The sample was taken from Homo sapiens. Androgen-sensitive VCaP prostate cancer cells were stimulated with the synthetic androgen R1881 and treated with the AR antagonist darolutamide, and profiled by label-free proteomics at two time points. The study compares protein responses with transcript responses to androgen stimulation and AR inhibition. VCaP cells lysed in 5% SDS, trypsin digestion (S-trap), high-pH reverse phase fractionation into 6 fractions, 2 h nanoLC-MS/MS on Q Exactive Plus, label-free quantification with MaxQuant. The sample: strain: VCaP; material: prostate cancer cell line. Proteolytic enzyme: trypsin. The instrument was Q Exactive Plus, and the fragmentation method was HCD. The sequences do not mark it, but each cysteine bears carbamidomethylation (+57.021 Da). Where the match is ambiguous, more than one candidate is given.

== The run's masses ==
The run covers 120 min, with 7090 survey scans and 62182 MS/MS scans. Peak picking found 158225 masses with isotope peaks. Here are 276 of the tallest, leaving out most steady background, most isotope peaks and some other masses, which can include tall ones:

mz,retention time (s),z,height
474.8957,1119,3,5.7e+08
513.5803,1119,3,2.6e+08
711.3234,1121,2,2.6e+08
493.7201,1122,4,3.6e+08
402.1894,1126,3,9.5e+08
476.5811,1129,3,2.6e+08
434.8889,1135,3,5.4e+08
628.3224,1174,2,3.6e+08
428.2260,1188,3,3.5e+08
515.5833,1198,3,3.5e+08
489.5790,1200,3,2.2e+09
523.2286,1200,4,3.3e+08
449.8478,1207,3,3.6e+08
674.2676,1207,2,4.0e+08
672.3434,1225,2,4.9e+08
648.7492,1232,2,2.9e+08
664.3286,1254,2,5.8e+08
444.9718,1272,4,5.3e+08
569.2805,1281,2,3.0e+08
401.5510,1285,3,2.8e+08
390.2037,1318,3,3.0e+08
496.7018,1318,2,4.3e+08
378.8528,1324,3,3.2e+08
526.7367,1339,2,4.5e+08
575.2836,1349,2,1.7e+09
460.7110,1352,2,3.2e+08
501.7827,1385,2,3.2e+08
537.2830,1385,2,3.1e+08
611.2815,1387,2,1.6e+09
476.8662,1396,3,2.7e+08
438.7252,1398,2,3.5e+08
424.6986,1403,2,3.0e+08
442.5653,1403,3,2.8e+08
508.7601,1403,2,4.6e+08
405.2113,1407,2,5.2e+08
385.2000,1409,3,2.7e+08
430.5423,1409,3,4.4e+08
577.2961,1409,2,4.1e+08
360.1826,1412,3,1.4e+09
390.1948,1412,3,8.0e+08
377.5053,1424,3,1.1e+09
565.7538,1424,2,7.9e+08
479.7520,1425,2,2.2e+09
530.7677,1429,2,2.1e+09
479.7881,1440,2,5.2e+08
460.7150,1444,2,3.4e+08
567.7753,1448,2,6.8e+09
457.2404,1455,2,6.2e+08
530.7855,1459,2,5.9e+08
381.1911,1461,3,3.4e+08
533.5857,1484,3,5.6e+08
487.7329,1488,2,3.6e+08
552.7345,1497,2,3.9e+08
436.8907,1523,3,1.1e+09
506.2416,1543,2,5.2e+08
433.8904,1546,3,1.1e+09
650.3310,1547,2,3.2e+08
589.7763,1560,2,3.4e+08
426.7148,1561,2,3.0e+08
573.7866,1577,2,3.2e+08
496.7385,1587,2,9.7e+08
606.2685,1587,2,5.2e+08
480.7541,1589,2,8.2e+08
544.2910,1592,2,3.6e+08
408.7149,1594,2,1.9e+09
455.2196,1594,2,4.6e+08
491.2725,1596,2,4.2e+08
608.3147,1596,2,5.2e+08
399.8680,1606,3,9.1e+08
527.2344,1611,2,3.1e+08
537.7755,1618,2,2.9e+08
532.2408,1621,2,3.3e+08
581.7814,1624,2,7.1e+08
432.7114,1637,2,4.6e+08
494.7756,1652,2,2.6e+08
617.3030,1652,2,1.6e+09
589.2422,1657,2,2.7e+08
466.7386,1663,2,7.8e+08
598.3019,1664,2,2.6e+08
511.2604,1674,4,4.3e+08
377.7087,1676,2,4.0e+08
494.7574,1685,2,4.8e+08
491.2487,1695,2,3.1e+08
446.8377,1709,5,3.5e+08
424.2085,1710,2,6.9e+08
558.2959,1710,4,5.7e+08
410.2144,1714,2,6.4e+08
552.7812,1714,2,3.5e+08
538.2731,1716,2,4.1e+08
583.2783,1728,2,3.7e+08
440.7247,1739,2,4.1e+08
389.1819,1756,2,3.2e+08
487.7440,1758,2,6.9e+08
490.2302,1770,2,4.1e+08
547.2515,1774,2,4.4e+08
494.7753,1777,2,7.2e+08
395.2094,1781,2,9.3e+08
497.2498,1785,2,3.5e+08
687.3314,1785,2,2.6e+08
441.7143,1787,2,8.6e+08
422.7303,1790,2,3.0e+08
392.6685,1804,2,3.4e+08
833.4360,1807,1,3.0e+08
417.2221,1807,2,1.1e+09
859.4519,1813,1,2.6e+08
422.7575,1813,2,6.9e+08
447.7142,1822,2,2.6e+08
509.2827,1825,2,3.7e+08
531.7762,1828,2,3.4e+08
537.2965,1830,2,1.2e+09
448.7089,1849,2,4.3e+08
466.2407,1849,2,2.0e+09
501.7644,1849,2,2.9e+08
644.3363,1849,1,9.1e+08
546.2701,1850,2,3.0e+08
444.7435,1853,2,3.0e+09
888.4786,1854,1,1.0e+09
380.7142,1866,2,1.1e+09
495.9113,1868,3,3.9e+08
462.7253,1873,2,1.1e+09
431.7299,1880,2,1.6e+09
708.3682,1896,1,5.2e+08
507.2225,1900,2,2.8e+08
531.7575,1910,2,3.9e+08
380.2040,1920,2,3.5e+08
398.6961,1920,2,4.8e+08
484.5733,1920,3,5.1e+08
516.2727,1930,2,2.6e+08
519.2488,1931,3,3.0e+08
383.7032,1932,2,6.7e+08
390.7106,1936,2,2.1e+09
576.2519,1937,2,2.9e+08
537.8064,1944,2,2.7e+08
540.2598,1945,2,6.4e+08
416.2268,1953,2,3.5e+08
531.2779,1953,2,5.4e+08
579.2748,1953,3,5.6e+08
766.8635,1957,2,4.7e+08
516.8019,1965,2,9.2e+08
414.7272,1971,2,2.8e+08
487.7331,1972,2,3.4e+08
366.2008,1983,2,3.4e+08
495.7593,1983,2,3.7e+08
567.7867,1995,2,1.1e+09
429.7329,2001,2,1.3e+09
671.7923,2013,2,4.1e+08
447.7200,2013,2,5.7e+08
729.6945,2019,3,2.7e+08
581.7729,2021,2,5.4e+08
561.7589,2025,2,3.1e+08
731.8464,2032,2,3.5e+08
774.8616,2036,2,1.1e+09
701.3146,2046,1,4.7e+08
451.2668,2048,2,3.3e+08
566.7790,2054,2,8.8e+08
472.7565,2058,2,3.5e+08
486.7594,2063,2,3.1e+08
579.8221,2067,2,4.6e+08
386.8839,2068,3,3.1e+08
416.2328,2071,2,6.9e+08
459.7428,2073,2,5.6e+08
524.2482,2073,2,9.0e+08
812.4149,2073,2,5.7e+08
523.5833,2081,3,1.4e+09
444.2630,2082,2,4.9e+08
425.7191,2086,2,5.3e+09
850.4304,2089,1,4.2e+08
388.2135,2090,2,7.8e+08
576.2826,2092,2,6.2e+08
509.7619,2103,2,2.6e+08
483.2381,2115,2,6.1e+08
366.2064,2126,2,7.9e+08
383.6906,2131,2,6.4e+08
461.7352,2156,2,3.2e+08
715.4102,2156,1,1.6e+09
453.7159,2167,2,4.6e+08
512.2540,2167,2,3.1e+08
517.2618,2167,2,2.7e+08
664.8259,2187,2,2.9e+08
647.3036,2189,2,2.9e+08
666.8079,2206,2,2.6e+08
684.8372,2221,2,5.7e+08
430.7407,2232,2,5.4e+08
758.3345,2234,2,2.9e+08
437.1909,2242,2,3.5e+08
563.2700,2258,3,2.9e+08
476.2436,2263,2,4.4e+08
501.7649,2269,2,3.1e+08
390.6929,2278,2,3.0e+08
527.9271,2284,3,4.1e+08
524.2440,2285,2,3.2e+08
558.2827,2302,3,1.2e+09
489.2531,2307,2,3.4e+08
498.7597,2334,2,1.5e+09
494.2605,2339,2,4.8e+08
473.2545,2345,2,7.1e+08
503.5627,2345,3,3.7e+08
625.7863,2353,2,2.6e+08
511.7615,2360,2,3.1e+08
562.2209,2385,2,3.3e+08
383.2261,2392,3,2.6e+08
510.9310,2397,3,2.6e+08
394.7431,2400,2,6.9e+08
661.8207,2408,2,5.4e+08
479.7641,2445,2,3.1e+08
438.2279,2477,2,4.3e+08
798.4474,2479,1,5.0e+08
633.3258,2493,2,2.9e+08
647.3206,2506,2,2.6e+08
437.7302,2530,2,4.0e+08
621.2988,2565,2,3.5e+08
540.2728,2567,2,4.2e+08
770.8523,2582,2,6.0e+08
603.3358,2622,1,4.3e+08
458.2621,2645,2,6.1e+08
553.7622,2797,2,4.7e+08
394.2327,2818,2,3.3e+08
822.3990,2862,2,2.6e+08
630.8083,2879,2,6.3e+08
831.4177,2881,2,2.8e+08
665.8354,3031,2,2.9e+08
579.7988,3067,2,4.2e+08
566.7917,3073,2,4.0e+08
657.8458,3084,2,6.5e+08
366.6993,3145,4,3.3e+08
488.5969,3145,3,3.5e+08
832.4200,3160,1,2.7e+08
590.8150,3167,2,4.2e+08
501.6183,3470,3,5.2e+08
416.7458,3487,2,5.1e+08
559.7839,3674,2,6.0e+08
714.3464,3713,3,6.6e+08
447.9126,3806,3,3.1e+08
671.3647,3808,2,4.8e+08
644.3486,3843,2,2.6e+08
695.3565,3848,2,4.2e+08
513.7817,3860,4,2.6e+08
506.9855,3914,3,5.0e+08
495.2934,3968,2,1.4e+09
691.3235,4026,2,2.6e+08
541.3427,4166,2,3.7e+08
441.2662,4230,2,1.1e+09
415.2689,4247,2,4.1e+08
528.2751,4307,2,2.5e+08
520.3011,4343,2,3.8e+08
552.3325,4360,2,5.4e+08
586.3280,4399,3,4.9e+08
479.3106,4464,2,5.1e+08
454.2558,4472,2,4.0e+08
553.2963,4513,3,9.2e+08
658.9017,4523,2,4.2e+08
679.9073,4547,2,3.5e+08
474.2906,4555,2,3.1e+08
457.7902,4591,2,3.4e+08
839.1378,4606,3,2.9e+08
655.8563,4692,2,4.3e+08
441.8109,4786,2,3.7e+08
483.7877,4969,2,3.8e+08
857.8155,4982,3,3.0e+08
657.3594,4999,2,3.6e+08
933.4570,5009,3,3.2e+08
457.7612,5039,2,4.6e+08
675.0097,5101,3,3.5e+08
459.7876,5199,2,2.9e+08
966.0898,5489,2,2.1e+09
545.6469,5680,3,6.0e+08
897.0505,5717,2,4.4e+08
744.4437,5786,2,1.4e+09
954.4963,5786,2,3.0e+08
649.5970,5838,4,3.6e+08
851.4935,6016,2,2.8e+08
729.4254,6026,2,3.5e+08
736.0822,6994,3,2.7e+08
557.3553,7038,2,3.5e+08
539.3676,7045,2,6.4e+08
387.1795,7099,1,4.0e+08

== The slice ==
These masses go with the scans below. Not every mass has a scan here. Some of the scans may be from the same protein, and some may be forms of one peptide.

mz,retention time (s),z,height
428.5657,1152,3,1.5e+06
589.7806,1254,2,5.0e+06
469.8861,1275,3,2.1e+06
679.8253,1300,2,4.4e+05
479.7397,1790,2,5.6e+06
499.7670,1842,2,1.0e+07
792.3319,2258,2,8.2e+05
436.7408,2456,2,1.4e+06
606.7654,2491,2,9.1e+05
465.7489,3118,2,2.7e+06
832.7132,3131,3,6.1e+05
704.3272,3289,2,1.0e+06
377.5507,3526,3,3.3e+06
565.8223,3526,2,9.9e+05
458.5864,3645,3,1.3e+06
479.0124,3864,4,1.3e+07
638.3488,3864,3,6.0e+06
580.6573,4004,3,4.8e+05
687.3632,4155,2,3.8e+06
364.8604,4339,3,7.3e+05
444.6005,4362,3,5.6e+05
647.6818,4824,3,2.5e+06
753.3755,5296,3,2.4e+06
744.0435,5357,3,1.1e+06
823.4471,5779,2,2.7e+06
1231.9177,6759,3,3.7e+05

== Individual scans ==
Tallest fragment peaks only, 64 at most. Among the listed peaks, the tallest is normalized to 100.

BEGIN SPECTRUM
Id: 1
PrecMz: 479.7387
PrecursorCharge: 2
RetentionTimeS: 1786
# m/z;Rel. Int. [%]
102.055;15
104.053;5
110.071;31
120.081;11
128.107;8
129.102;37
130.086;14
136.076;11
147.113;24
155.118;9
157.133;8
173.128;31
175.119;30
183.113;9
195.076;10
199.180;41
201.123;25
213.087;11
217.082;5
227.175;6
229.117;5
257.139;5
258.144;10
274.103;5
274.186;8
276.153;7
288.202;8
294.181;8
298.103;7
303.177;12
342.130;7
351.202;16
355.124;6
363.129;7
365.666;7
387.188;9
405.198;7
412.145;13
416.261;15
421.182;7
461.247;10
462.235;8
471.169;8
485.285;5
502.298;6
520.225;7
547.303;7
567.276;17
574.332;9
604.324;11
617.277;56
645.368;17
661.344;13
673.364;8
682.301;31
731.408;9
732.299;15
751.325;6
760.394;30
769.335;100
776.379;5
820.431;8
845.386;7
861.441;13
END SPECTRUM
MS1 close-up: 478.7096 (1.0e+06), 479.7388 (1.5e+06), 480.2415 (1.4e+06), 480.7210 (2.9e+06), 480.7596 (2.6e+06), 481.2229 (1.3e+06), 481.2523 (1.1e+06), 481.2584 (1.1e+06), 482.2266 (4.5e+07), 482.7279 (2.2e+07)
Fragment annotation: y_1 +K = 147.11 | y_2 +E = 276.15 | y_3 +E = 405.20 | y_4 +D = 520.23 | y_5 +P = 617.28 | y_6 +D = 732.30 | y_7 +I = 845.39 | b_2 +II = 227.18 | y_1-H2O = 129.10 | y_1-NH3 = 130.09 | y_2-H2O = 258.14 | y_3-H2O = 387.19 | a_2 = 199.18 | int. PDE = 342.13 | int. PDEE = 471.17 | imm E = 102.06
Proposed peptide: IIDPDEEK 99%

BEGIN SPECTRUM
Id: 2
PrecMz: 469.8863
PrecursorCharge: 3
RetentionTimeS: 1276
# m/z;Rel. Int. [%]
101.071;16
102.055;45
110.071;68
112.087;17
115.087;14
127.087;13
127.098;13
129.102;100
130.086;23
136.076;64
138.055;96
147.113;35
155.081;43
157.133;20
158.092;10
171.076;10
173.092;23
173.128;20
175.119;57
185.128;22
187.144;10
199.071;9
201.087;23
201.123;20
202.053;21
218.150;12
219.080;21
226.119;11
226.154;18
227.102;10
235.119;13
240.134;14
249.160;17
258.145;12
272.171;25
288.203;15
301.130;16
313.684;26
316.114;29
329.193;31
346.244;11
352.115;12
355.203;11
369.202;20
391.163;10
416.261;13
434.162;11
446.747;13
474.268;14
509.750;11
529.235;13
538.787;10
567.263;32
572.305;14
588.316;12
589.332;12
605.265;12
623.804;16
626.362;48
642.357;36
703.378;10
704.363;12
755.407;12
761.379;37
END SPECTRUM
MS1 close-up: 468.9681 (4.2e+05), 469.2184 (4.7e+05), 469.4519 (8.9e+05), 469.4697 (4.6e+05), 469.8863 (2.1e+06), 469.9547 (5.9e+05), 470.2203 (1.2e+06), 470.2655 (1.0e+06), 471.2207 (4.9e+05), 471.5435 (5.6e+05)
Fragment annotation: y_1 +K = 147.11 | y_2 +A = 218.15 | y_3 +K = 346.24 | y_5 +QD = 589.33 | y_6 +D = 704.36 | y_7 +G = 761.38 | b_2 +AM(ox) = 219.08 | y_1-H2O = 129.10 | y_1-NH3 = 130.09 | y_2-NH3 = 201.12 | y_5-NH3 = 572.31 | b_2-CH4SO = 155.08 | b_3-CH4SO = 226.12 | imm Q = 101.07 | imm E = 102.06
Proposed peptide: AM(ox)AEDLGDQDKAK 90%

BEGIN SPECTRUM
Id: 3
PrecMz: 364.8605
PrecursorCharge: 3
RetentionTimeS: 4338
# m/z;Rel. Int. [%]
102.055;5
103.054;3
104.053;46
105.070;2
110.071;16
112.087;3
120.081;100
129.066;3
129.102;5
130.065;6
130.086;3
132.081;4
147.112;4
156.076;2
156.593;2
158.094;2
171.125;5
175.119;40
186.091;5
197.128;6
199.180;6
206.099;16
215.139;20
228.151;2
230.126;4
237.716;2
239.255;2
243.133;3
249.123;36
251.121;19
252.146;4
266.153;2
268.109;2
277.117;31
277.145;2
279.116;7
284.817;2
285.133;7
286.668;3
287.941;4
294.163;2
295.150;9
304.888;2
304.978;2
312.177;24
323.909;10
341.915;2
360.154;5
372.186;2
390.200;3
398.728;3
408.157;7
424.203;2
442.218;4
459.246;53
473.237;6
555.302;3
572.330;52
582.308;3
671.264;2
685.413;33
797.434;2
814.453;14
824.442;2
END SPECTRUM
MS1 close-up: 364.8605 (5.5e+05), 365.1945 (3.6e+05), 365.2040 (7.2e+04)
Fragment annotation: y_1 +R = 175.12 | y_2 +H = 312.18 | y_2++ = 156.59 | y_3 +F = 459.25 | y_3++ = 230.13 | y_4 +L = 572.33 | y_4++ = 286.67 | y_5 +I = 685.41 | y_6 +E = 814.45 | b_2 +MF = 279.12 | b_3 +E = 408.16 | y_1-NH3 = 158.09 | y_2-NH3 = 295.15 | y_3-NH3 = 442.22 | y_4-NH3 = 555.30 | y_6-NH3 = 797.43 | y_6-H2O++ = 398.73 | a_2 = 251.12 | int. EI-CO = 215.14 | int. EI = 243.13 | int. FE-CO = 249.12 | int. FE = 277.12 | int. FH = 285.13 | int. FEI = 390.20 | imm E = 102.06 | imm M = 104.05 | imm H = 110.07 | imm R-NH3 = 112.09 | imm F = 120.08
Proposed peptide: MFEILFHR 99%

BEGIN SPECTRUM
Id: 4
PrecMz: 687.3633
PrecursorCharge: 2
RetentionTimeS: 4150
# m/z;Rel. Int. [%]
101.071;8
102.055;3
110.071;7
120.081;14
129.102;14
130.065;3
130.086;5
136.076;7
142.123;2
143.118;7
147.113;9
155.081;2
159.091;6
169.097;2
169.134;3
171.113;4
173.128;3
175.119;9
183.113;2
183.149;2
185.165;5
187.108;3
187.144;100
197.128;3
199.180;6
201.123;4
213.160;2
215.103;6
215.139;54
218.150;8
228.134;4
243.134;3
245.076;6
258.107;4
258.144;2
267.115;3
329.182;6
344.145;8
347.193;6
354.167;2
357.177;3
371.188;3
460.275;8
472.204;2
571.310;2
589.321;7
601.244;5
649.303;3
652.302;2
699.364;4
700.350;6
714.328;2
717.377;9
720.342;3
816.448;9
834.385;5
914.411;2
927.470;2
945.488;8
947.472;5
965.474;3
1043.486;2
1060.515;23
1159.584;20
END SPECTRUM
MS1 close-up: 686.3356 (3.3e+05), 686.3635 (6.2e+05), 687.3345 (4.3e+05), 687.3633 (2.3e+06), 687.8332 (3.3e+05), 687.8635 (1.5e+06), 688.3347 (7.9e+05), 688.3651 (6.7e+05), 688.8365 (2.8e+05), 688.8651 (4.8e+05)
Fragment annotation: y_1 +K = 147.11 | y_2 +A = 218.15 | y_3 +E = 347.19 | y_4 +L = 460.28 | y_5 +E = 589.32 | y_6 +Q = 717.38 | y_7 +V = 816.45 | y_8 +E = 945.49 | y_9 +D = 1060.52 | y_10 +V = 1159.58 | b_2 +TL = 215.14 | y_1-H2O = 129.10 | y_1-NH3 = 130.09 | y_2-NH3 = 201.12 | y_3-H2O = 329.18 | y_5-H2O = 571.31 | y_6-H2O = 699.36 | y_6-NH3 = 700.35 | y_8-H2O = 927.47 | y_9-NH3 = 1043.49 | b_2-H2O = 197.13 | a_2 = 187.14 | int. LV-CO = 185.17 | int. VD-CO = 187.11 | int. LV = 213.16 | int. VD = 215.10 | int. VQ = 228.13 | int. EL = 243.13 | int. DE = 245.08 | int. QE = 258.11 | int. VDE = 344.15 | int. EVQ = 357.18 | int. DEVQ = 472.20 | imm Q = 101.07 | imm E = 102.06
Proposed peptide: TLVDEVQELEAK 99%

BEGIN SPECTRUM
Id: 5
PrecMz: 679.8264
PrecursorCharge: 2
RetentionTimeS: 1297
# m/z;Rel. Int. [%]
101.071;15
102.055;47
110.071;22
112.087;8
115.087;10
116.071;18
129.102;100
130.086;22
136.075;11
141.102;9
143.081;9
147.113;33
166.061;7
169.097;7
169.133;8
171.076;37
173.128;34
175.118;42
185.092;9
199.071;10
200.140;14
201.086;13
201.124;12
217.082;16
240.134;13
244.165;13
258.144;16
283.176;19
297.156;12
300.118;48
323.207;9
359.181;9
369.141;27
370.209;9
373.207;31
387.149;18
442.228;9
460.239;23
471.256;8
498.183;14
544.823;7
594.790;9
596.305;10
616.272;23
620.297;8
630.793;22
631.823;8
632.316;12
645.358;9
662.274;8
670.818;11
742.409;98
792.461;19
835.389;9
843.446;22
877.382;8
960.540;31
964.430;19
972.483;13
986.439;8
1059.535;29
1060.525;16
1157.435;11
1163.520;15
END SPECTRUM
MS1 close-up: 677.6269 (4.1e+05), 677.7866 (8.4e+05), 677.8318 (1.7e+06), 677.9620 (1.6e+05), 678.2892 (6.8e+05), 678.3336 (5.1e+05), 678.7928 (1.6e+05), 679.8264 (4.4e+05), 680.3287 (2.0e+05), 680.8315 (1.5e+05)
Fragment annotation: y_1 +K = 147.11 | y_3 +PE = 373.21 | y_4 +S = 460.24 | y_6 +GK = 645.36 | y_7 +P = 742.41 | y_8 +T = 843.45 | y_10 +SE = 1059.54 | y_11++ +E = 594.79 | b_2 +(fo)-AA = 171.08 | b_3 +E = 300.12 | b_4 +S = 387.15 | b_10 = 986.44 | y_1-H2O = 129.10 | y_1-NH3 = 130.09 | y_2-H2O = 258.14 | y_4-H2O = 442.23 | b_4-H2O = 369.14 | b_5-H2O = 498.18 | a_2 = 143.08 | prec-H2O++ = 670.82 | int. PGK = 283.18 | int. PGKS = 370.21 | int. PGKSPE = 596.31 | imm E = 102.06
Proposed peptide: (fo)-AAESETPGKSPEK 85%

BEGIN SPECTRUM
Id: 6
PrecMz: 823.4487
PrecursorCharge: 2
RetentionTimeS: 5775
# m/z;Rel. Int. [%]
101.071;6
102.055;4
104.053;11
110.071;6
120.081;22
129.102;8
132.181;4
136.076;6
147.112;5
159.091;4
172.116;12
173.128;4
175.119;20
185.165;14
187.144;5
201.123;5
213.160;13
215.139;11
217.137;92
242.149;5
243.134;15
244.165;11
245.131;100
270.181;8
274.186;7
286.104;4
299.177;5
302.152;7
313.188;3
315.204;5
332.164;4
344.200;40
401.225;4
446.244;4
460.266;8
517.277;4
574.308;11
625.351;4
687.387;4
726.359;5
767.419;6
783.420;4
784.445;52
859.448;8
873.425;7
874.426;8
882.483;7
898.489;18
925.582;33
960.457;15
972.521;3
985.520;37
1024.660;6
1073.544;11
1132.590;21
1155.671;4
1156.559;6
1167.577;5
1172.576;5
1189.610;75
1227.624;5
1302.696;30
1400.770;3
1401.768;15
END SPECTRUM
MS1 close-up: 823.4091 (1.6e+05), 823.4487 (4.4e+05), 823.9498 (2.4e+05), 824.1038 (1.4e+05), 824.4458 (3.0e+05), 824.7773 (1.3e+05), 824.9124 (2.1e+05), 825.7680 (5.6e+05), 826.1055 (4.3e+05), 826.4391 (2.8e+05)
Fragment annotation: y_1 +R = 175.12 | y_2 +V = 274.19 | y_3 +W = 460.27 | y_4 +N = 574.31 | y_5 +I = 687.39 | y_6 +P = 784.45 | y_7 +N = 898.49 | y_8 +S = 985.52 | y_9 +F = 1132.59 | y_10 +G = 1189.61 | y_11 +L = 1302.70 | y_12 +V = 1401.77 | b_2 +MI = 245.13 | b_3 +V = 344.20 | y_6-NH3 = 767.42 | y_10-NH3 = 1172.58 | a_2 = 217.14 | int. IV-CO = 185.17 | int. IV = 213.16 | int. VLG = 270.18 | imm M = 104.05 | imm F = 120.08 | imm W = 159.09
Proposed peptide: MIVLGFSNPINWVR 99%

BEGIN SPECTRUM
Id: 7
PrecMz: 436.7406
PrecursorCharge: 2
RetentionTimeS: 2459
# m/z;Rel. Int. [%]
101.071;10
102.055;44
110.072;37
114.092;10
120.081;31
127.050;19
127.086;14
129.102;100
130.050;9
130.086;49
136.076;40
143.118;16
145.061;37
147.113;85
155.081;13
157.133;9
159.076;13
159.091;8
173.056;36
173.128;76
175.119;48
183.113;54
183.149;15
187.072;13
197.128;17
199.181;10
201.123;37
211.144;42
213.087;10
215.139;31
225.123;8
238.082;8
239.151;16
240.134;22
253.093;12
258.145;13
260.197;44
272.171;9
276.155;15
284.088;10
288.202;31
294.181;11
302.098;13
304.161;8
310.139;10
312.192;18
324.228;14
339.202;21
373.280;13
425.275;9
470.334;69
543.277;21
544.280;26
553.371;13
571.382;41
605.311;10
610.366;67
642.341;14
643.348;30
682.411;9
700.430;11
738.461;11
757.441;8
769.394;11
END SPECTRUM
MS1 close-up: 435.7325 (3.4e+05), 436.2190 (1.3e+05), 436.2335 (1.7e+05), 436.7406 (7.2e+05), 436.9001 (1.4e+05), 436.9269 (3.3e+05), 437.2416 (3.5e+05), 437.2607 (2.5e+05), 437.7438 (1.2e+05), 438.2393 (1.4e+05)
Fragment annotation: y_1 +K = 147.11 | y_2 +I = 260.20 | y_3 +L = 373.28 | y_4 +P = 470.33 | y_5 +T = 571.38 | y_6 +E = 700.43 | y_7 +G = 757.44 | b_2 +DG = 173.06 | b_3 +E = 302.10 | y_1-H2O = 129.10 | y_1-NH3 = 130.09 | y_5-H2O = 553.37 | y_6-H2O = 682.41 | b_3-H2O = 284.09 | a_2 = 145.06 | int. TPL-H2O = 294.18 | int. TPL = 312.19 | int. PLI = 324.23 | int. TPLI = 425.28 | imm E = 102.06
Proposed peptide: DGETPLIK 99%

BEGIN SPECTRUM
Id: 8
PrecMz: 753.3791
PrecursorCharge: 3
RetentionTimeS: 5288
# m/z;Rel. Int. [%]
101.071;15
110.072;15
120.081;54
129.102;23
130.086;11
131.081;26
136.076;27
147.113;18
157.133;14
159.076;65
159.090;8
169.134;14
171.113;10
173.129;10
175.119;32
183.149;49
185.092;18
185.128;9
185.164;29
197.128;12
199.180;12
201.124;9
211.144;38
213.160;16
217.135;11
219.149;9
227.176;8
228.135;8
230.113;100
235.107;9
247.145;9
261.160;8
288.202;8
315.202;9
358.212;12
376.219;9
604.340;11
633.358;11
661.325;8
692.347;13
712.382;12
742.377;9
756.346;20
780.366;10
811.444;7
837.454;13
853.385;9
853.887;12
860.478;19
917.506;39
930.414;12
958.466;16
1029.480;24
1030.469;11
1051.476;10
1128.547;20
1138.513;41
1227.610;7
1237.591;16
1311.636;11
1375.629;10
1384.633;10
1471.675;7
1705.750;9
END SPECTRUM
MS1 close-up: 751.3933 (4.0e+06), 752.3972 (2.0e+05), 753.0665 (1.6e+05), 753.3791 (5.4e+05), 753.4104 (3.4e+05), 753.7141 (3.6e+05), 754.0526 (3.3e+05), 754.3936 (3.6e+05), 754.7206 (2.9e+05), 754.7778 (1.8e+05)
Fragment annotation: y_1 +R = 175.12 | y_5 = 604.34 | y_8 +NW(diox)D = 1051.48 | y_9 +S = 1138.51 | y_10 +V = 1237.59 | y_11 +F = 1384.63 | y_12 +S = 1471.68 | y_14++ +FS = 853.39 | y_16++ +PI = 958.47 | b_2 +SA = 159.08 | b_3 +A = 230.11 | a_2 = 131.08 | int. PIF = 358.21 | imm F = 120.08 | imm W = 159.09 | y_14++ isotope = 853.89
Proposed peptide: SAALPIFSSFVSNW(diox)DEATKR 85%

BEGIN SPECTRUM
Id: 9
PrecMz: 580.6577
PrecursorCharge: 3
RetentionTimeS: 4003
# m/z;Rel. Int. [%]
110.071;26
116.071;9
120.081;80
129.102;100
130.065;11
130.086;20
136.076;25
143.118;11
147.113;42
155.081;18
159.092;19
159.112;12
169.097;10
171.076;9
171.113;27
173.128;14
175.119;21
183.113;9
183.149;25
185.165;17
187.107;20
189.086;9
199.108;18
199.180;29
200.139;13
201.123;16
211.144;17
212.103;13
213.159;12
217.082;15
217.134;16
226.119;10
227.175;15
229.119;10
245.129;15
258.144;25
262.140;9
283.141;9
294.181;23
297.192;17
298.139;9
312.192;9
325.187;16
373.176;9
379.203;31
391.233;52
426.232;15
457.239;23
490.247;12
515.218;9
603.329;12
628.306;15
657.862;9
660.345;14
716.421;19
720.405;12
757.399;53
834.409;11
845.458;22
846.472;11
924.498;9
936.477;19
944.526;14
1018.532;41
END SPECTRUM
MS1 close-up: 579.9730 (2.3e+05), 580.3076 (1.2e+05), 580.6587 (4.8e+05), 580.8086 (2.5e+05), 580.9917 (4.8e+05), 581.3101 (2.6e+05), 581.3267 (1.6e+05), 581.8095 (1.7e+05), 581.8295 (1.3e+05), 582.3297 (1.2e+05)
Fragment annotation: y_1 +K = 147.11 | y_2 +F = 294.18 | y_3 +P = 391.23 | y_9 = 1018.53 | y_12++ +PAK = 657.86 | b_2 +TP = 199.11 | b_3 +L = 312.19 | b_4 +N = 426.23 | y_1-H2O = 129.10 | y_1-NH3 = 130.09 | a_2 = 171.11 | int. NPA = 283.14 | int. PAK = 297.19 | int. PLN = 325.19 | int. PGSSWI = 628.31 | imm F = 120.08 | imm W = 159.09
Proposed peptide: TPLNPAKPGSSWIPFK 90%

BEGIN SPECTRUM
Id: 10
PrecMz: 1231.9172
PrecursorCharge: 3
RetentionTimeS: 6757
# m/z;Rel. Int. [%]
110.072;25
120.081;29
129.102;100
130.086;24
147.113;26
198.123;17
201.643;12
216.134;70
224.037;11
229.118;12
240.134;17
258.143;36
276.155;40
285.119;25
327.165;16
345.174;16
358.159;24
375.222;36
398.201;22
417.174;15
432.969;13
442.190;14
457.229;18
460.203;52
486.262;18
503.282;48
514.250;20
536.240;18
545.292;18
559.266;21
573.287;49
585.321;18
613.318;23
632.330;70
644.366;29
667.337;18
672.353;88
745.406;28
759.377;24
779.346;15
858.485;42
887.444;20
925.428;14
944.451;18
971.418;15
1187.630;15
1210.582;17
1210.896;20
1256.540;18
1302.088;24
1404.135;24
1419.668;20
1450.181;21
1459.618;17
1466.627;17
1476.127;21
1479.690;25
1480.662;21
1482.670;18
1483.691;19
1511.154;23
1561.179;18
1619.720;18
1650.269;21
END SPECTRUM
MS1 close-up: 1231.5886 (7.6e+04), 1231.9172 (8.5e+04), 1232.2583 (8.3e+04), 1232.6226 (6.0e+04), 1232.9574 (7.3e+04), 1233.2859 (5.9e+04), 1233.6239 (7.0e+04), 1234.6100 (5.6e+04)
Fragment annotation: y_1 +K = 147.11 | y_2 +E = 276.16 | y_3 +V = 375.22 | y_4 +Q = 503.28 | y_5 +E = 632.33 | y_6 +I = 745.41 | y_7 +L = 858.49 | y_12 = 1483.69 | y_21++ = 1302.09 | y_23++ +GF = 1404.14 | b_2 +SK = 216.13 | b_3 +E = 345.17 | b_4 +D = 460.20 | b_5 +L = 573.29 | b_6 +V = 672.35 | b_7 +S = 759.38 | b_8 +Q = 887.44 | y_1-H2O = 129.10 | y_1-NH3 = 130.09 | y_2-H2O = 258.14 | y_4-NH3 = 486.26 | b_2-H2O = 198.12 | b_3-H2O = 327.17 | b_4-H2O = 442.19 | b_25-NH3++ = 1466.63 | a_5 = 545.29 | int. DL = 229.12 | int. EDL = 358.16 | int. EDLV = 457.23 | imm H = 110.07 | imm F = 120.08
Proposed peptide: SKEDLVSQGFTEFTIEDFHN(deam)TFM(ox)DLIEQVEK 90%

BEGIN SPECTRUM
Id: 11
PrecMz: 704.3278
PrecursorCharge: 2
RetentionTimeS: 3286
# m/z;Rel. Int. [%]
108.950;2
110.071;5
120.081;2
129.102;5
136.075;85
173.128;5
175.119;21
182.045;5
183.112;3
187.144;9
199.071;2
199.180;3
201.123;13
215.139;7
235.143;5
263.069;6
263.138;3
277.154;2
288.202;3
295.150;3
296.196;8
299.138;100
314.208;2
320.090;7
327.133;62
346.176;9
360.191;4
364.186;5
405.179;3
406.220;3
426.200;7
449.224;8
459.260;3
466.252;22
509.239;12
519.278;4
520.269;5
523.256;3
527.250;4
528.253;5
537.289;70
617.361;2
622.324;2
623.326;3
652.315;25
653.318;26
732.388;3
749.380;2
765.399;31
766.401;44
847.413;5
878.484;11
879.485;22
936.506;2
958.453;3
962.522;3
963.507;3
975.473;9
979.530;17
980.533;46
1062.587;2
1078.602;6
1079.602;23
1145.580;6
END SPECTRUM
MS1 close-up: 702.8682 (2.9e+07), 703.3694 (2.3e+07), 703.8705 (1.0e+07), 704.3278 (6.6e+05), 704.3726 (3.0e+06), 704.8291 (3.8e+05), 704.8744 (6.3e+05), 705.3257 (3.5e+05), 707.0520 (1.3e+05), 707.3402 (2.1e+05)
Fragment annotation: y_1 +R = 175.12 | y_2 +L = 288.20 | y_5 +ELS = 617.36 | y_6 +D = 732.39 | y_7 +D = 847.41 | y_8 +Q = 975.47 | y_10 +GI = 1145.58 | b_2 +DM(ox) = 263.07 | b_3 +G = 320.09 | y_8-NH3 = 958.45 | b_2-CH4SO = 199.07
Proposed peptide: DM(ox)GIQDDELSLR 90%
Probably mixed in: YYVTIIDAPGHR, charge 2, m/z 702.87; its peaks: b_2 = 327.13 | b_3 = 426.20 | y_4 = 466.25 | b_4 = 527.25 | y_5 = 537.29 | y_6 = 652.32 | y_7 = 765.40 | y_8 = 878.48 | y_9 = 979.53 | y_10 = 1078.60

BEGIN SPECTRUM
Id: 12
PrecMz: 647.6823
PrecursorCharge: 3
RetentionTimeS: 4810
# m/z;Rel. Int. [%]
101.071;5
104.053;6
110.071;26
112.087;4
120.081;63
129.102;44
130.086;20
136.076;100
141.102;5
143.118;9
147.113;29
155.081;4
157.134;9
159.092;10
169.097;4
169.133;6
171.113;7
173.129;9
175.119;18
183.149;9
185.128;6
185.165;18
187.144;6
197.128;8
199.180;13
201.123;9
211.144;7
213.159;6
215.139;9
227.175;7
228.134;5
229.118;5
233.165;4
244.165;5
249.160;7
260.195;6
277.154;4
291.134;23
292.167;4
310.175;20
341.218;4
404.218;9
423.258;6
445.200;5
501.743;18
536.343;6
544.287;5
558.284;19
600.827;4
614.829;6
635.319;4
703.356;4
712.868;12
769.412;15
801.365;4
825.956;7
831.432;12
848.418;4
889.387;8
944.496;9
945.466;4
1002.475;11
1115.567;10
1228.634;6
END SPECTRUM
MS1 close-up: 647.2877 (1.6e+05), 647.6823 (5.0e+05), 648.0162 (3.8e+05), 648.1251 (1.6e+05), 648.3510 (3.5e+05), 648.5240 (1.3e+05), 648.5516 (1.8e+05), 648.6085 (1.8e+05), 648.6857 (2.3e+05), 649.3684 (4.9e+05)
Fragment annotation: y_1 +K = 147.11 | y_2 +Y = 310.18 | y_3 +L = 423.26 | y_4 +I = 536.34 | y_11++ = 712.87 | y_12++ +L = 769.41 | y_13++ +L = 825.96 | b_2 +(fo)-VY = 291.13 | b_3 +L = 404.22 | b_11++ = 703.36 | y_1-H2O = 129.10 | y_1-NH3 = 130.09 | y_2-H2O = 292.17 | y_9-H2O++ = 544.29 | imm H = 110.07 | imm R-NH3 = 112.09 | imm Y = 136.08
Proposed peptide: (fo)-VYLLYRPGHYDILYK 80%

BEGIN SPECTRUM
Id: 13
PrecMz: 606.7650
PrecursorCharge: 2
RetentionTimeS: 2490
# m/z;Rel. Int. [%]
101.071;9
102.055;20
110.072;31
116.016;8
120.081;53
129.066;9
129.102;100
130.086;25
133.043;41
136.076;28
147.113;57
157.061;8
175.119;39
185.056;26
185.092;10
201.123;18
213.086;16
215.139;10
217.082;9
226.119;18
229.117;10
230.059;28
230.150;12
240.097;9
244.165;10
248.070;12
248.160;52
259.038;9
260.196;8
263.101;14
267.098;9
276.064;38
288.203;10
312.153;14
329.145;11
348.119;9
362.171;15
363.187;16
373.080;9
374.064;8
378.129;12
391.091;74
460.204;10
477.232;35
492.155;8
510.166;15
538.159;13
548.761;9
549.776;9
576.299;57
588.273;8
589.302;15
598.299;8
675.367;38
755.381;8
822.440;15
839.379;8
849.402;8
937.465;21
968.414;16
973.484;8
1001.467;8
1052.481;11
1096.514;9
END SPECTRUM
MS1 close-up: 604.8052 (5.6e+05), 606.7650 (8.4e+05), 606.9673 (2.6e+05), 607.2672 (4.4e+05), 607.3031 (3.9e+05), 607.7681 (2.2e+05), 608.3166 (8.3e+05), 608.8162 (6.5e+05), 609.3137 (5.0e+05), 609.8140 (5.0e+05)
Fragment annotation: y_1 +K = 147.11 | y_2 +T = 248.16 | y_3 +D = 363.19 | y_4 +N = 477.23 | y_5 +V = 576.30 | y_6 +V = 675.37 | y_7 +F = 822.44 | y_8 +D = 937.47 | y_9 +D = 1052.48 | b_2 +CD = 276.06 | b_3 +D = 391.09 | b_4 +F = 538.16 | y_1-H2O = 129.10 | y_1-NH3 = 130.09 | y_2-H2O = 230.15 | y_4-NH3 = 460.20 | b_3-H2O = 373.08 | a_1 = 133.04 | a_2 = 248.07 | a_4 = 510.17 | int. DT = 217.08 | int. DF = 263.10 | int. VND = 329.15 | int. DFV = 362.17 | int. DDF = 378.13 | imm F = 120.08
Proposed peptide: CDDFVVNDTK 99%

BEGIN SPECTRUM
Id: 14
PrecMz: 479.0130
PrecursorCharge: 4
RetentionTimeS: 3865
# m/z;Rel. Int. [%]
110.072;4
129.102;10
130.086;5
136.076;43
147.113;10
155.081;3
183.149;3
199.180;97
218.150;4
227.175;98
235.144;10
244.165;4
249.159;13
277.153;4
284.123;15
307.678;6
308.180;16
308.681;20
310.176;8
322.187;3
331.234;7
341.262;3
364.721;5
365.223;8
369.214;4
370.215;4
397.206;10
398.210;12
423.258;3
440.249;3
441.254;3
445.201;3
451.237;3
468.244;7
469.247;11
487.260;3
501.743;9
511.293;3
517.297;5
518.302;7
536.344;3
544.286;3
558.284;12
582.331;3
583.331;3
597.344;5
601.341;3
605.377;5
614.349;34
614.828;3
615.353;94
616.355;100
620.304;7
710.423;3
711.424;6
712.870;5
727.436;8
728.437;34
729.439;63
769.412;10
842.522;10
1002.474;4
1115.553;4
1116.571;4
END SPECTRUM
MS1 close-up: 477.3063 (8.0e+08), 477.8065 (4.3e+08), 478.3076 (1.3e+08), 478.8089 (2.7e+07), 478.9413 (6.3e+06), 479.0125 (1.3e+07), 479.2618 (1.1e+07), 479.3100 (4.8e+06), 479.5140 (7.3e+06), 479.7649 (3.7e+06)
Fragment annotation: y_1 +K = 147.11 | y_2 +Y = 310.18 | y_3 +L = 423.26 | y_4 +I = 536.34 | y_11++ = 712.87 | y_12++ +L = 769.41 | y_1-H2O = 129.10 | y_1-NH3 = 130.09 | y_9-H2O++ = 544.29 | a_2 = 235.14 | imm H = 110.07 | imm Y = 136.08
Proposed peptide: VYLLYRPGHYDILYK 90%

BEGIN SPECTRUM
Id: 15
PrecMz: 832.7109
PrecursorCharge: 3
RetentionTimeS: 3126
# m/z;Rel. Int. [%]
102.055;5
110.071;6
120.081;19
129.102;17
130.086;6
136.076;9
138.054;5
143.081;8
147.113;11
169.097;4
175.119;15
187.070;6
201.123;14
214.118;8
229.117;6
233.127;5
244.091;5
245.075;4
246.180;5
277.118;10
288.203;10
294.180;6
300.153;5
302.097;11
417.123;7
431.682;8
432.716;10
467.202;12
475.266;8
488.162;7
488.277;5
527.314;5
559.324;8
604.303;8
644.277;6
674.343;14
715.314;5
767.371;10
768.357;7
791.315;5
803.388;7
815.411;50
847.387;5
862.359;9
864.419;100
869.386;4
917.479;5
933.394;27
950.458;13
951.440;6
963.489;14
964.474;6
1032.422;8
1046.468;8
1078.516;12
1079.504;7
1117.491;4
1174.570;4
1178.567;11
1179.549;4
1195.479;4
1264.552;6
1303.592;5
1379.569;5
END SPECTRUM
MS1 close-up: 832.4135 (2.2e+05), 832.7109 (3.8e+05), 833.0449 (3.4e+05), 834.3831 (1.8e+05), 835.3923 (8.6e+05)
Fragment annotation: y_1 +R = 175.12 | y_4 +NSV = 475.27 | y_5 +E = 604.30 | y_6 +Y = 767.37 | y_7 +P = 864.42 | y_7++ = 432.72 | y_8 +V = 963.49 | y_9 +D = 1078.52 | b_7 = 791.32 | b_8 +A = 862.36 | b_8++ = 431.68 | b_9 +A = 933.39 | b_9++ = 467.20 | b_10 +L = 1046.47 | y_7-NH3 = 847.39 | b_6-H2O = 644.28 | int. AA = 143.08 | int. AD = 187.07 | int. EN = 244.09 | int. DE = 245.08 | int. LAD = 300.15 | int. DGE = 302.10 | int. DGED = 417.12 | imm E = 102.06 | imm Y = 136.08
Proposed peptide: AM(ox)AKDEEAALADGEDVPYENSVR 99%

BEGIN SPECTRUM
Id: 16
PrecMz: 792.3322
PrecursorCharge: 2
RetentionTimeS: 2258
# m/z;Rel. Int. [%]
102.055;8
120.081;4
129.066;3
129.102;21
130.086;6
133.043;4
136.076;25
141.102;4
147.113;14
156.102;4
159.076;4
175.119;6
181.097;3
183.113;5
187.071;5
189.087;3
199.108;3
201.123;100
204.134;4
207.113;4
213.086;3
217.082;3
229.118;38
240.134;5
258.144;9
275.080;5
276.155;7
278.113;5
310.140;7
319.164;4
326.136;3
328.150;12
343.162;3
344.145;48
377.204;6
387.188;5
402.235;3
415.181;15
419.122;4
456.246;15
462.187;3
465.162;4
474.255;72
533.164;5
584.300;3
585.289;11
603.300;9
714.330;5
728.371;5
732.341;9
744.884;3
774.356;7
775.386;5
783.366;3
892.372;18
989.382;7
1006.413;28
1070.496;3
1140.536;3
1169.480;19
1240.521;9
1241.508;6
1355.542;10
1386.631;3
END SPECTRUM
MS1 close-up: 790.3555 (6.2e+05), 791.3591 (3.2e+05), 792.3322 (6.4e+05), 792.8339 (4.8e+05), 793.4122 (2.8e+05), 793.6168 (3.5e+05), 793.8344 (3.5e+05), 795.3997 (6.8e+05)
Fragment annotation: y_1 +K = 147.11 | y_2 +E = 276.16 | y_3 +T = 377.20 | y_4 +P = 474.26 | y_5 +E = 603.30 | y_6 +E = 732.34 | y_7 +C = 892.37 | y_8 +N = 1006.41 | y_9 +Y = 1169.48 | y_10 +A = 1240.52 | y_11 +N(deam) = 1355.54 | b_2 +DI = 229.12 | b_3 +N(deam) = 344.15 | b_4 +A = 415.18 | y_1-H2O = 129.10 | y_1-NH3 = 130.09 | y_2-H2O = 258.14 | y_4-H2O = 456.25 | y_5-H2O = 585.29 | y_6-H2O = 714.33 | y_8-NH3 = 989.38 | b_3-H2O = 326.14 | a_2 = 201.12 | a_4 = 387.19 | int. N(deam)A-CO = 159.08 | int. PT-H2O = 181.10 | int. N(deam)A = 187.07 | int. PT = 199.11 | int. NC = 275.08 | int. YN = 278.11 | int. EPT-H2O = 310.14 | int. EPT = 328.15 | int. CEE = 419.12 | int. NCEE = 533.16 | imm E = 102.06 | imm C(cam) = 133.04 | imm Y = 136.08
Proposed peptide: DIN(deam)AYNCEEPTEK 99%

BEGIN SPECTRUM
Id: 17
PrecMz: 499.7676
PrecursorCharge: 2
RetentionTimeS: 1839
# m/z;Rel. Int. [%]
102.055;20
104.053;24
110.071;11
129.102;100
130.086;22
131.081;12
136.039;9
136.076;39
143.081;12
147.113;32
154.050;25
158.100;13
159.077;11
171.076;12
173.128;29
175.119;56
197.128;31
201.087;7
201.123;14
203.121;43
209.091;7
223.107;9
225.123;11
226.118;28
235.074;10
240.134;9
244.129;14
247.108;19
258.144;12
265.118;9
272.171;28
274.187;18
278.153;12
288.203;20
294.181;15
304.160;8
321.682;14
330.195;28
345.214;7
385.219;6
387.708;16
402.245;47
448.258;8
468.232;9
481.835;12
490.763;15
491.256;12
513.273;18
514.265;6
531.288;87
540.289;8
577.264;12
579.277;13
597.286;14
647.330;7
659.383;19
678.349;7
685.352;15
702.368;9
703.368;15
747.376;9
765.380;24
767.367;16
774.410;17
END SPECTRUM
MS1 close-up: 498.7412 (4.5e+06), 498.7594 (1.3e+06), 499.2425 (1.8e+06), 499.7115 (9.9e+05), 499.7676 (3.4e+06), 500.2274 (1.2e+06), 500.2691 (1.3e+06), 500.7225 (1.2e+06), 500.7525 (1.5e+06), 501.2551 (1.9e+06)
Fragment annotation: y_1 +R = 175.12 | y_2 +V = 274.19 | y_3 +Q = 402.25 | y_4 +E = 531.29 | y_5 +K = 659.38 | y_5++ = 330.20 | y_6 +D = 774.41 | y_6++ = 387.71 | b_2 +(pyro)-QL = 225.12 | b_5 +DKE = 597.29 | y_3-NH3 = 385.22 | y_4-H2O = 513.27 | y_4-NH3 = 514.27 | y_5-NH3++ = 321.68 | b_5-H2O = 579.28 | a_2 = 197.13 | prec-H2O++ = 490.76 | prec-NH3++ = 491.26 | imm E = 102.06
Proposed peptide: (pyro)-QLDKEQVR 99%

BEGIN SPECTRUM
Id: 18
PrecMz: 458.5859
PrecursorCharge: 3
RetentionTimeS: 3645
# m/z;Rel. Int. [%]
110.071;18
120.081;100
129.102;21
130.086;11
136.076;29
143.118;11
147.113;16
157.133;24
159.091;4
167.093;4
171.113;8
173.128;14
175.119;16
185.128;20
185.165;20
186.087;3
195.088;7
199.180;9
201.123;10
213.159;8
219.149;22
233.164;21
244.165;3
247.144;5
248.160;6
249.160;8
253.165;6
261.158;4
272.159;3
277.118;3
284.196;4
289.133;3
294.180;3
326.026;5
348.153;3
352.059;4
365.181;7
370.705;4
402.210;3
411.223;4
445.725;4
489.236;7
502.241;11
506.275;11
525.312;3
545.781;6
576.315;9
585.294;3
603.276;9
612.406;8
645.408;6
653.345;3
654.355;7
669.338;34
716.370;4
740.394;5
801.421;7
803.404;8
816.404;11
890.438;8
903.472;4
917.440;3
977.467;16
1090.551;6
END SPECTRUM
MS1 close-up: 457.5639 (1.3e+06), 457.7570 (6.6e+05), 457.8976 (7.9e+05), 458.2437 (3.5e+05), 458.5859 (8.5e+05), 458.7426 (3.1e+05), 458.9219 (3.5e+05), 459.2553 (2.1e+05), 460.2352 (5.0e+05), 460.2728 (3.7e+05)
Fragment annotation: y_1 +K = 147.11 | y_2 +W(diox) = 365.18 | y_3 +H = 502.24 | y_5 +LT = 716.37 | y_6 +S = 803.40 | y_6++ = 402.21 | y_7 +S = 890.44 | y_7++ = 445.73 | y_8 +S = 977.47 | y_8++ = 489.24 | y_9 +L = 1090.55 | y_9++ = 545.78 | b_2 +LA = 185.13 | b_3 +V = 284.20 | y_1-H2O = 129.10 | y_1-NH3 = 130.09 | y_2-NH3 = 348.15 | a_2 = 157.13 | imm H = 110.07 | imm W = 159.09
Proposed peptide: LAVLSSSLTHW(diox)K 90%

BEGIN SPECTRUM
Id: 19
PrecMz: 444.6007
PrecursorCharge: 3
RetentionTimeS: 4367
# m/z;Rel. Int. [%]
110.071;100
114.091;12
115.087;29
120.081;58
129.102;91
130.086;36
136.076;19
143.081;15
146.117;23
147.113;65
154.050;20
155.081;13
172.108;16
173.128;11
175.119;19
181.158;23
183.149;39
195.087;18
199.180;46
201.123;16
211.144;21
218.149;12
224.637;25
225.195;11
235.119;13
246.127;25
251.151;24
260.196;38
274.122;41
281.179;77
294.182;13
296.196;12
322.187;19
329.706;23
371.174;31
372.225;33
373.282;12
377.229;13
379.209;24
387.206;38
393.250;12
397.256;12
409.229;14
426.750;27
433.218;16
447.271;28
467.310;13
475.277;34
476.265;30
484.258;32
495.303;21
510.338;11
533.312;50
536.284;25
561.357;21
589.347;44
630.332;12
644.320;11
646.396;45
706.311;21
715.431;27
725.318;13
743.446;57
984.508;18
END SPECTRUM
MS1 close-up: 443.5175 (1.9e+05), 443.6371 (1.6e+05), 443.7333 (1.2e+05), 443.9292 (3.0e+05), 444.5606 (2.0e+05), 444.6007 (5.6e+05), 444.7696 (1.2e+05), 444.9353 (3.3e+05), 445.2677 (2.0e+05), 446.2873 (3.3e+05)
Fragment annotation: y_1 +K = 147.11 | y_2 +L = 260.20 | y_3 +L = 373.28 | y_4 +C = 533.31 | y_5 +L = 646.40 | y_6 +P = 743.45 | y_6++ = 372.23 | b_3 +ALH = 322.19 | b_4 +G = 379.21 | b_5 +P = 476.27 | b_6 +L = 589.35 | y_1-H2O = 129.10 | y_1-NH3 = 130.09 | int. PLC = 371.17 | int. LCL = 387.21 | int. LPLC = 484.26 | imm H = 110.07
Proposed peptide: ALHGPLPLCLLK 99%

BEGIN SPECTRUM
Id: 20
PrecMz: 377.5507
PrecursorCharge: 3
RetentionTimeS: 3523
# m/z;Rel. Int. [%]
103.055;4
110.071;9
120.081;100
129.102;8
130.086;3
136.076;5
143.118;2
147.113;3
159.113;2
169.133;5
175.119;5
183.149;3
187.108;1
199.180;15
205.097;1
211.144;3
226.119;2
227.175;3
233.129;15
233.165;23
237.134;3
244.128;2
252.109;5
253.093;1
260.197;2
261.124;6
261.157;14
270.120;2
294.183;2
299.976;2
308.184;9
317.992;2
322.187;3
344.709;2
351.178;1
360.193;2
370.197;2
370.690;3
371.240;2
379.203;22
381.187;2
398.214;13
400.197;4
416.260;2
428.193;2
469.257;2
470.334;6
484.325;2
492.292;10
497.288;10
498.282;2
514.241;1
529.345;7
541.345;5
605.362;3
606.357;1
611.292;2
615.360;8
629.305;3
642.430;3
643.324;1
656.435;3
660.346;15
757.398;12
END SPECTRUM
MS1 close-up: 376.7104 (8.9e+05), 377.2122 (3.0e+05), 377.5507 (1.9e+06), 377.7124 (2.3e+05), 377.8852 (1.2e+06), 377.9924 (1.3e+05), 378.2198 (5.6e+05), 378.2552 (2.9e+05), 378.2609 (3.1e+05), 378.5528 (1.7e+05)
Fragment annotation: y_1 +K = 147.11 | y_3 +HN = 398.21 | y_4 +V = 497.29 | y_5 +Y = 660.35 | y_6 +P = 757.40 | y_6++ = 379.20 | b_2 +FL = 261.16 | y_1-H2O = 129.10 | y_1-NH3 = 130.09 | y_2-NH3 = 244.13 | y_3-NH3 = 381.19 | y_5-NH3 = 643.32 | y_6-NH3++ = 370.69 | a_2 = 233.17 | int. LP-CO = 183.15 | int. LL-CO = 199.18 | int. LP = 211.14 | int. LL = 227.18 | int. PY-CO = 233.13 | int. VH = 237.13 | int. HN = 252.11 | int. PY = 261.12 | int. VHN = 351.18 | int. PYV = 360.19 | int. YVH = 400.20 | int. YVHN = 514.24 | int. PYVHN = 611.29 | imm H = 110.07 | imm F = 120.08 | imm Y = 136.08
Proposed peptide: FLLPYVHNK 99%

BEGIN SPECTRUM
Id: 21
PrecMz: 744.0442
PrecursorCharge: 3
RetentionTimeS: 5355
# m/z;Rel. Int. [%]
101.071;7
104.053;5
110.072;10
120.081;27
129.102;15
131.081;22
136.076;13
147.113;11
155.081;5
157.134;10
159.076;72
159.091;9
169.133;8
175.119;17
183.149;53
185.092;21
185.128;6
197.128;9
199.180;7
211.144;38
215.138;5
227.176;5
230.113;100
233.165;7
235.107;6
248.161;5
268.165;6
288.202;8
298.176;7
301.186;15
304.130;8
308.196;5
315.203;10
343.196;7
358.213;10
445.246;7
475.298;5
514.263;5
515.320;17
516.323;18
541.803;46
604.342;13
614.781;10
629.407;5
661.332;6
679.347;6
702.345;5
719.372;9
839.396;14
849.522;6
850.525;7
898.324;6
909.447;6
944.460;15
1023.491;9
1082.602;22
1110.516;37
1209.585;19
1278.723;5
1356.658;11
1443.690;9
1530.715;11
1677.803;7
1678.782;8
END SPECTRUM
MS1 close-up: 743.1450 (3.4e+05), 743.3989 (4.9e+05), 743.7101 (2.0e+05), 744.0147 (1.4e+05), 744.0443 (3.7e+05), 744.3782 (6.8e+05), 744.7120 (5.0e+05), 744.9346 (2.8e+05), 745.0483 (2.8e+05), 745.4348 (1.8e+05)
Relative to scan 8, the neutral mass is about 28.00 Da lighter. The peaks in common include that scan's b_2, b_3, y_1 and y_5. Moved by the same mass: scan 8's y_8 to 1023.49, y_9 to 1110.52, y_10 to 1209.59, y_11 to 1356.66, y_12 to 1443.69.
Fragment annotation: y_1 +R = 175.12 | y_4 +ATK = 475.30 | y_5 +E = 604.34 | y_6 +D = 719.37 | y_7 +W(kyn) = 909.45 | y_8 +N = 1023.49 | y_9 +S = 1110.52 | y_10 +V = 1209.59 | y_11 +F = 1356.66 | y_12 +S = 1443.69 | y_13 +S = 1530.72 | y_14 +F = 1677.80 | y_14++ = 839.40 | y_16++ +PI = 944.46 | b_2 +SA = 159.08 | b_3 +A = 230.11 | b_4 +L = 343.20 | y_6-NH3 = 702.35 | a_2 = 131.08 | a_4 = 315.20 | int. AL-CO = 157.13 | int. LP-CO = 183.15 | int. AL = 185.13 | int. LP = 211.14 | int. FS = 235.11 | int. ATK = 301.19 | int. PIF = 358.21 | int. PIFS = 445.25 | int. PIFSSF = 679.35 | imm F = 120.08 | imm W = 159.09
Proposed peptide: SAALPIFSSFVSNW(kyn)DEATKR 90%

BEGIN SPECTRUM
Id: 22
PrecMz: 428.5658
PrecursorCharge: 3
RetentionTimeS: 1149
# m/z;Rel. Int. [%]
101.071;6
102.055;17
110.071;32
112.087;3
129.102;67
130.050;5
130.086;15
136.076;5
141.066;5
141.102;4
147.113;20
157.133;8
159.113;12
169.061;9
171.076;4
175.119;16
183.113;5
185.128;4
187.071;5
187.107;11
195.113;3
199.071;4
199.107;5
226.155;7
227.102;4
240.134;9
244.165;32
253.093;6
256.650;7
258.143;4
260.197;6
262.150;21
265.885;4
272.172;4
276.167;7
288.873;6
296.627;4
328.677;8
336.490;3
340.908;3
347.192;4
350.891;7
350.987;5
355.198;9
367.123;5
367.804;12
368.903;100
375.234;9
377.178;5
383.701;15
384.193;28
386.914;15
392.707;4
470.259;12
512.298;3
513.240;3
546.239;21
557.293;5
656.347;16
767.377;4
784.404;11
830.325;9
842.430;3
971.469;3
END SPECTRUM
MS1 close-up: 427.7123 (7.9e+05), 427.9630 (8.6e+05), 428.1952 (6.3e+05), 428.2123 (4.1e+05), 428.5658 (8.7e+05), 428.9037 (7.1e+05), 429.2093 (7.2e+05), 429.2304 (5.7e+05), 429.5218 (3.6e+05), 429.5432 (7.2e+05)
Fragment annotation: y_1 +K = 147.11 | y_2 +P = 244.17 | y_3++ +E = 187.11 | y_4 +P = 470.26 | y_7 +DEK = 842.43 | y_8 +E = 971.47 | b_5 = 557.29 | y_1-H2O = 129.10 | y_1-NH3 = 130.09 | y_2-H2O = 226.16 | y_3-H2O = 355.20 | b_2-NH3 = 183.11 | imm E = 102.06
Proposed peptide: KALEDEKPEPK 99%

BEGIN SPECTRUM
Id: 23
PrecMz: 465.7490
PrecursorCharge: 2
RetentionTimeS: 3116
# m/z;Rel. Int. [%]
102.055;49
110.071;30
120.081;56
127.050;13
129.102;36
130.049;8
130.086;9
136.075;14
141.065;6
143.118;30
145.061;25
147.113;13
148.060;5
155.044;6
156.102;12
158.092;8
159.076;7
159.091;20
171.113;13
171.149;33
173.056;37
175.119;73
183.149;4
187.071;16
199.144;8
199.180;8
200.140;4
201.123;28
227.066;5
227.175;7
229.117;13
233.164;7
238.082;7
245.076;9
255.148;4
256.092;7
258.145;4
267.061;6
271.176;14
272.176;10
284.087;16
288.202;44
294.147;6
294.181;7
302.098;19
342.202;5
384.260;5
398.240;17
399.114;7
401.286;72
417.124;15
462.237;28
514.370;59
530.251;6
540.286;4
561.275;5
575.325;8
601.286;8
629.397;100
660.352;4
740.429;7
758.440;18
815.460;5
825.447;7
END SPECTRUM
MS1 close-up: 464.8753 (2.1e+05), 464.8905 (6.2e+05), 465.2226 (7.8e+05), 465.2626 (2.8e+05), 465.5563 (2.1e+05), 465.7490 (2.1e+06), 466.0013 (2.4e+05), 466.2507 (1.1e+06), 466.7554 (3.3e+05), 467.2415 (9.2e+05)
Fragment annotation: y_1 +R = 175.12 | y_2 +L = 288.20 | y_3 +I = 401.29 | y_4 +I = 514.37 | y_5 +D = 629.40 | y_6 +E = 758.44 | y_7 +G = 815.46 | b_2 +DG = 173.06 | b_3 +E = 302.10 | b_4 +D = 417.12 | y_1-NH3 = 158.09 | y_2-NH3 = 271.18 | y_3-NH3 = 384.26 | y_6-H2O = 740.43 | b_2-H2O = 155.04 | b_3-H2O = 284.09 | b_4-H2O = 399.11 | a_2 = 145.06 | int. GE-CO = 159.08 | int. GE = 187.07 | int. II-CO = 199.18 | int. DI-CO = 201.12 | int. ED-H2O = 227.07 | int. II = 227.18 | int. DI = 229.12 | int. ED = 245.08 | int. DII = 342.20 | imm E = 102.06
Proposed peptide: DGEDIILR 99%

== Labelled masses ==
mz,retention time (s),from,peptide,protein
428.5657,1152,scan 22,KALEDEKPEPK,CEP78
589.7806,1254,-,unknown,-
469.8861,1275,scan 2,AM(ox)AEDLGDQDKAK,RTF1
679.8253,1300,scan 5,(fo)-AAESETPGKSPEK,RSL1D1
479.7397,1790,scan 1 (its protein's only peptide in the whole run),IIDPDEEK,PPIL2 (rests on one peptide)
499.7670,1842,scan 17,(pyro)-QLDKEQVR,RSL1D1
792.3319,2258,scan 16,DIN(deam)AYNCEEPTEK,PRDX6
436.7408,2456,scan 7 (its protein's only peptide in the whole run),DGETPLIK,KIDINS220 (rests on one peptide)
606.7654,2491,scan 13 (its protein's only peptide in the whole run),CDDFVVNDTK,USP3 (rests on one peptide)
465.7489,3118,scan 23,DGEDIILR,CCM2
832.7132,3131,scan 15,AM(ox)AKDEEAALADGEDVPYENSVR,SMG1
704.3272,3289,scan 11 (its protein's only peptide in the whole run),DM(ox)GIQDDELSLR,UBL7 (rests on one peptide)
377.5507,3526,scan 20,FLLPYVHNK,PTAR1
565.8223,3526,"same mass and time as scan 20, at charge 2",FLLPYVHNK,PTAR1
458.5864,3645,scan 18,LAVLSSSLTHW(diox)K,LAMTOR1
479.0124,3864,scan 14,VYLLYRPGHYDILYK,OTUB1
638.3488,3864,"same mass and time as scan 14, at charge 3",VYLLYRPGHYDILYK,OTUB1
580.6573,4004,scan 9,TPLNPAKPGSSWIPFK,SMG1
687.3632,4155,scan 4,TLVDEVQELEAK,ATP8A1
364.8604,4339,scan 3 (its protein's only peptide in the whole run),MFEILFHR,ZBTB16 (rests on one peptide)
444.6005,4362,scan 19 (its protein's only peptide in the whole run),ALHGPLPLCLLK,MACIR (rests on one peptide)
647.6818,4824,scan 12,(fo)-VYLLYRPGHYDILYK (uncertain),"OTUB1, if the peptide is right"
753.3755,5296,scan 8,SAALPIFSSFVSNW(diox)DEATKR,RSL1D1
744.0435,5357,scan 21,SAALPIFSSFVSNW(kyn)DEATKR,RSL1D1
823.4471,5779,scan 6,MIVLGFSNPINWVR,MAIP1
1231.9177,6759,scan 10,SKEDLVSQGFTEFTIEDFHN(deam)TFM(ox)DLIEQVEK,OTUB1

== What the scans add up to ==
- Scans 5, 8, 17 and 21: 3 peptides of Ribosomal L1 domain-containing protein 1 (RSL1D1, O76021). These scans cover residues 30-37, 258-277 and 418-430 of its 490 residues.
- Scans 9 and 15: 2 peptides of Serine/threonine-protein kinase SMG1 (SMG1, Q96Q15). These scans cover residues 2057-2072 and 3431-3453 of its 3661 residues.
- Scans 10 and 14: 2 peptides of Ubiquitin thioesterase OTUB1 (OTUB1, Q96FW1). These scans cover residues 121-151 and 257-271 of its 271 residues. Scan 12 may belong here too.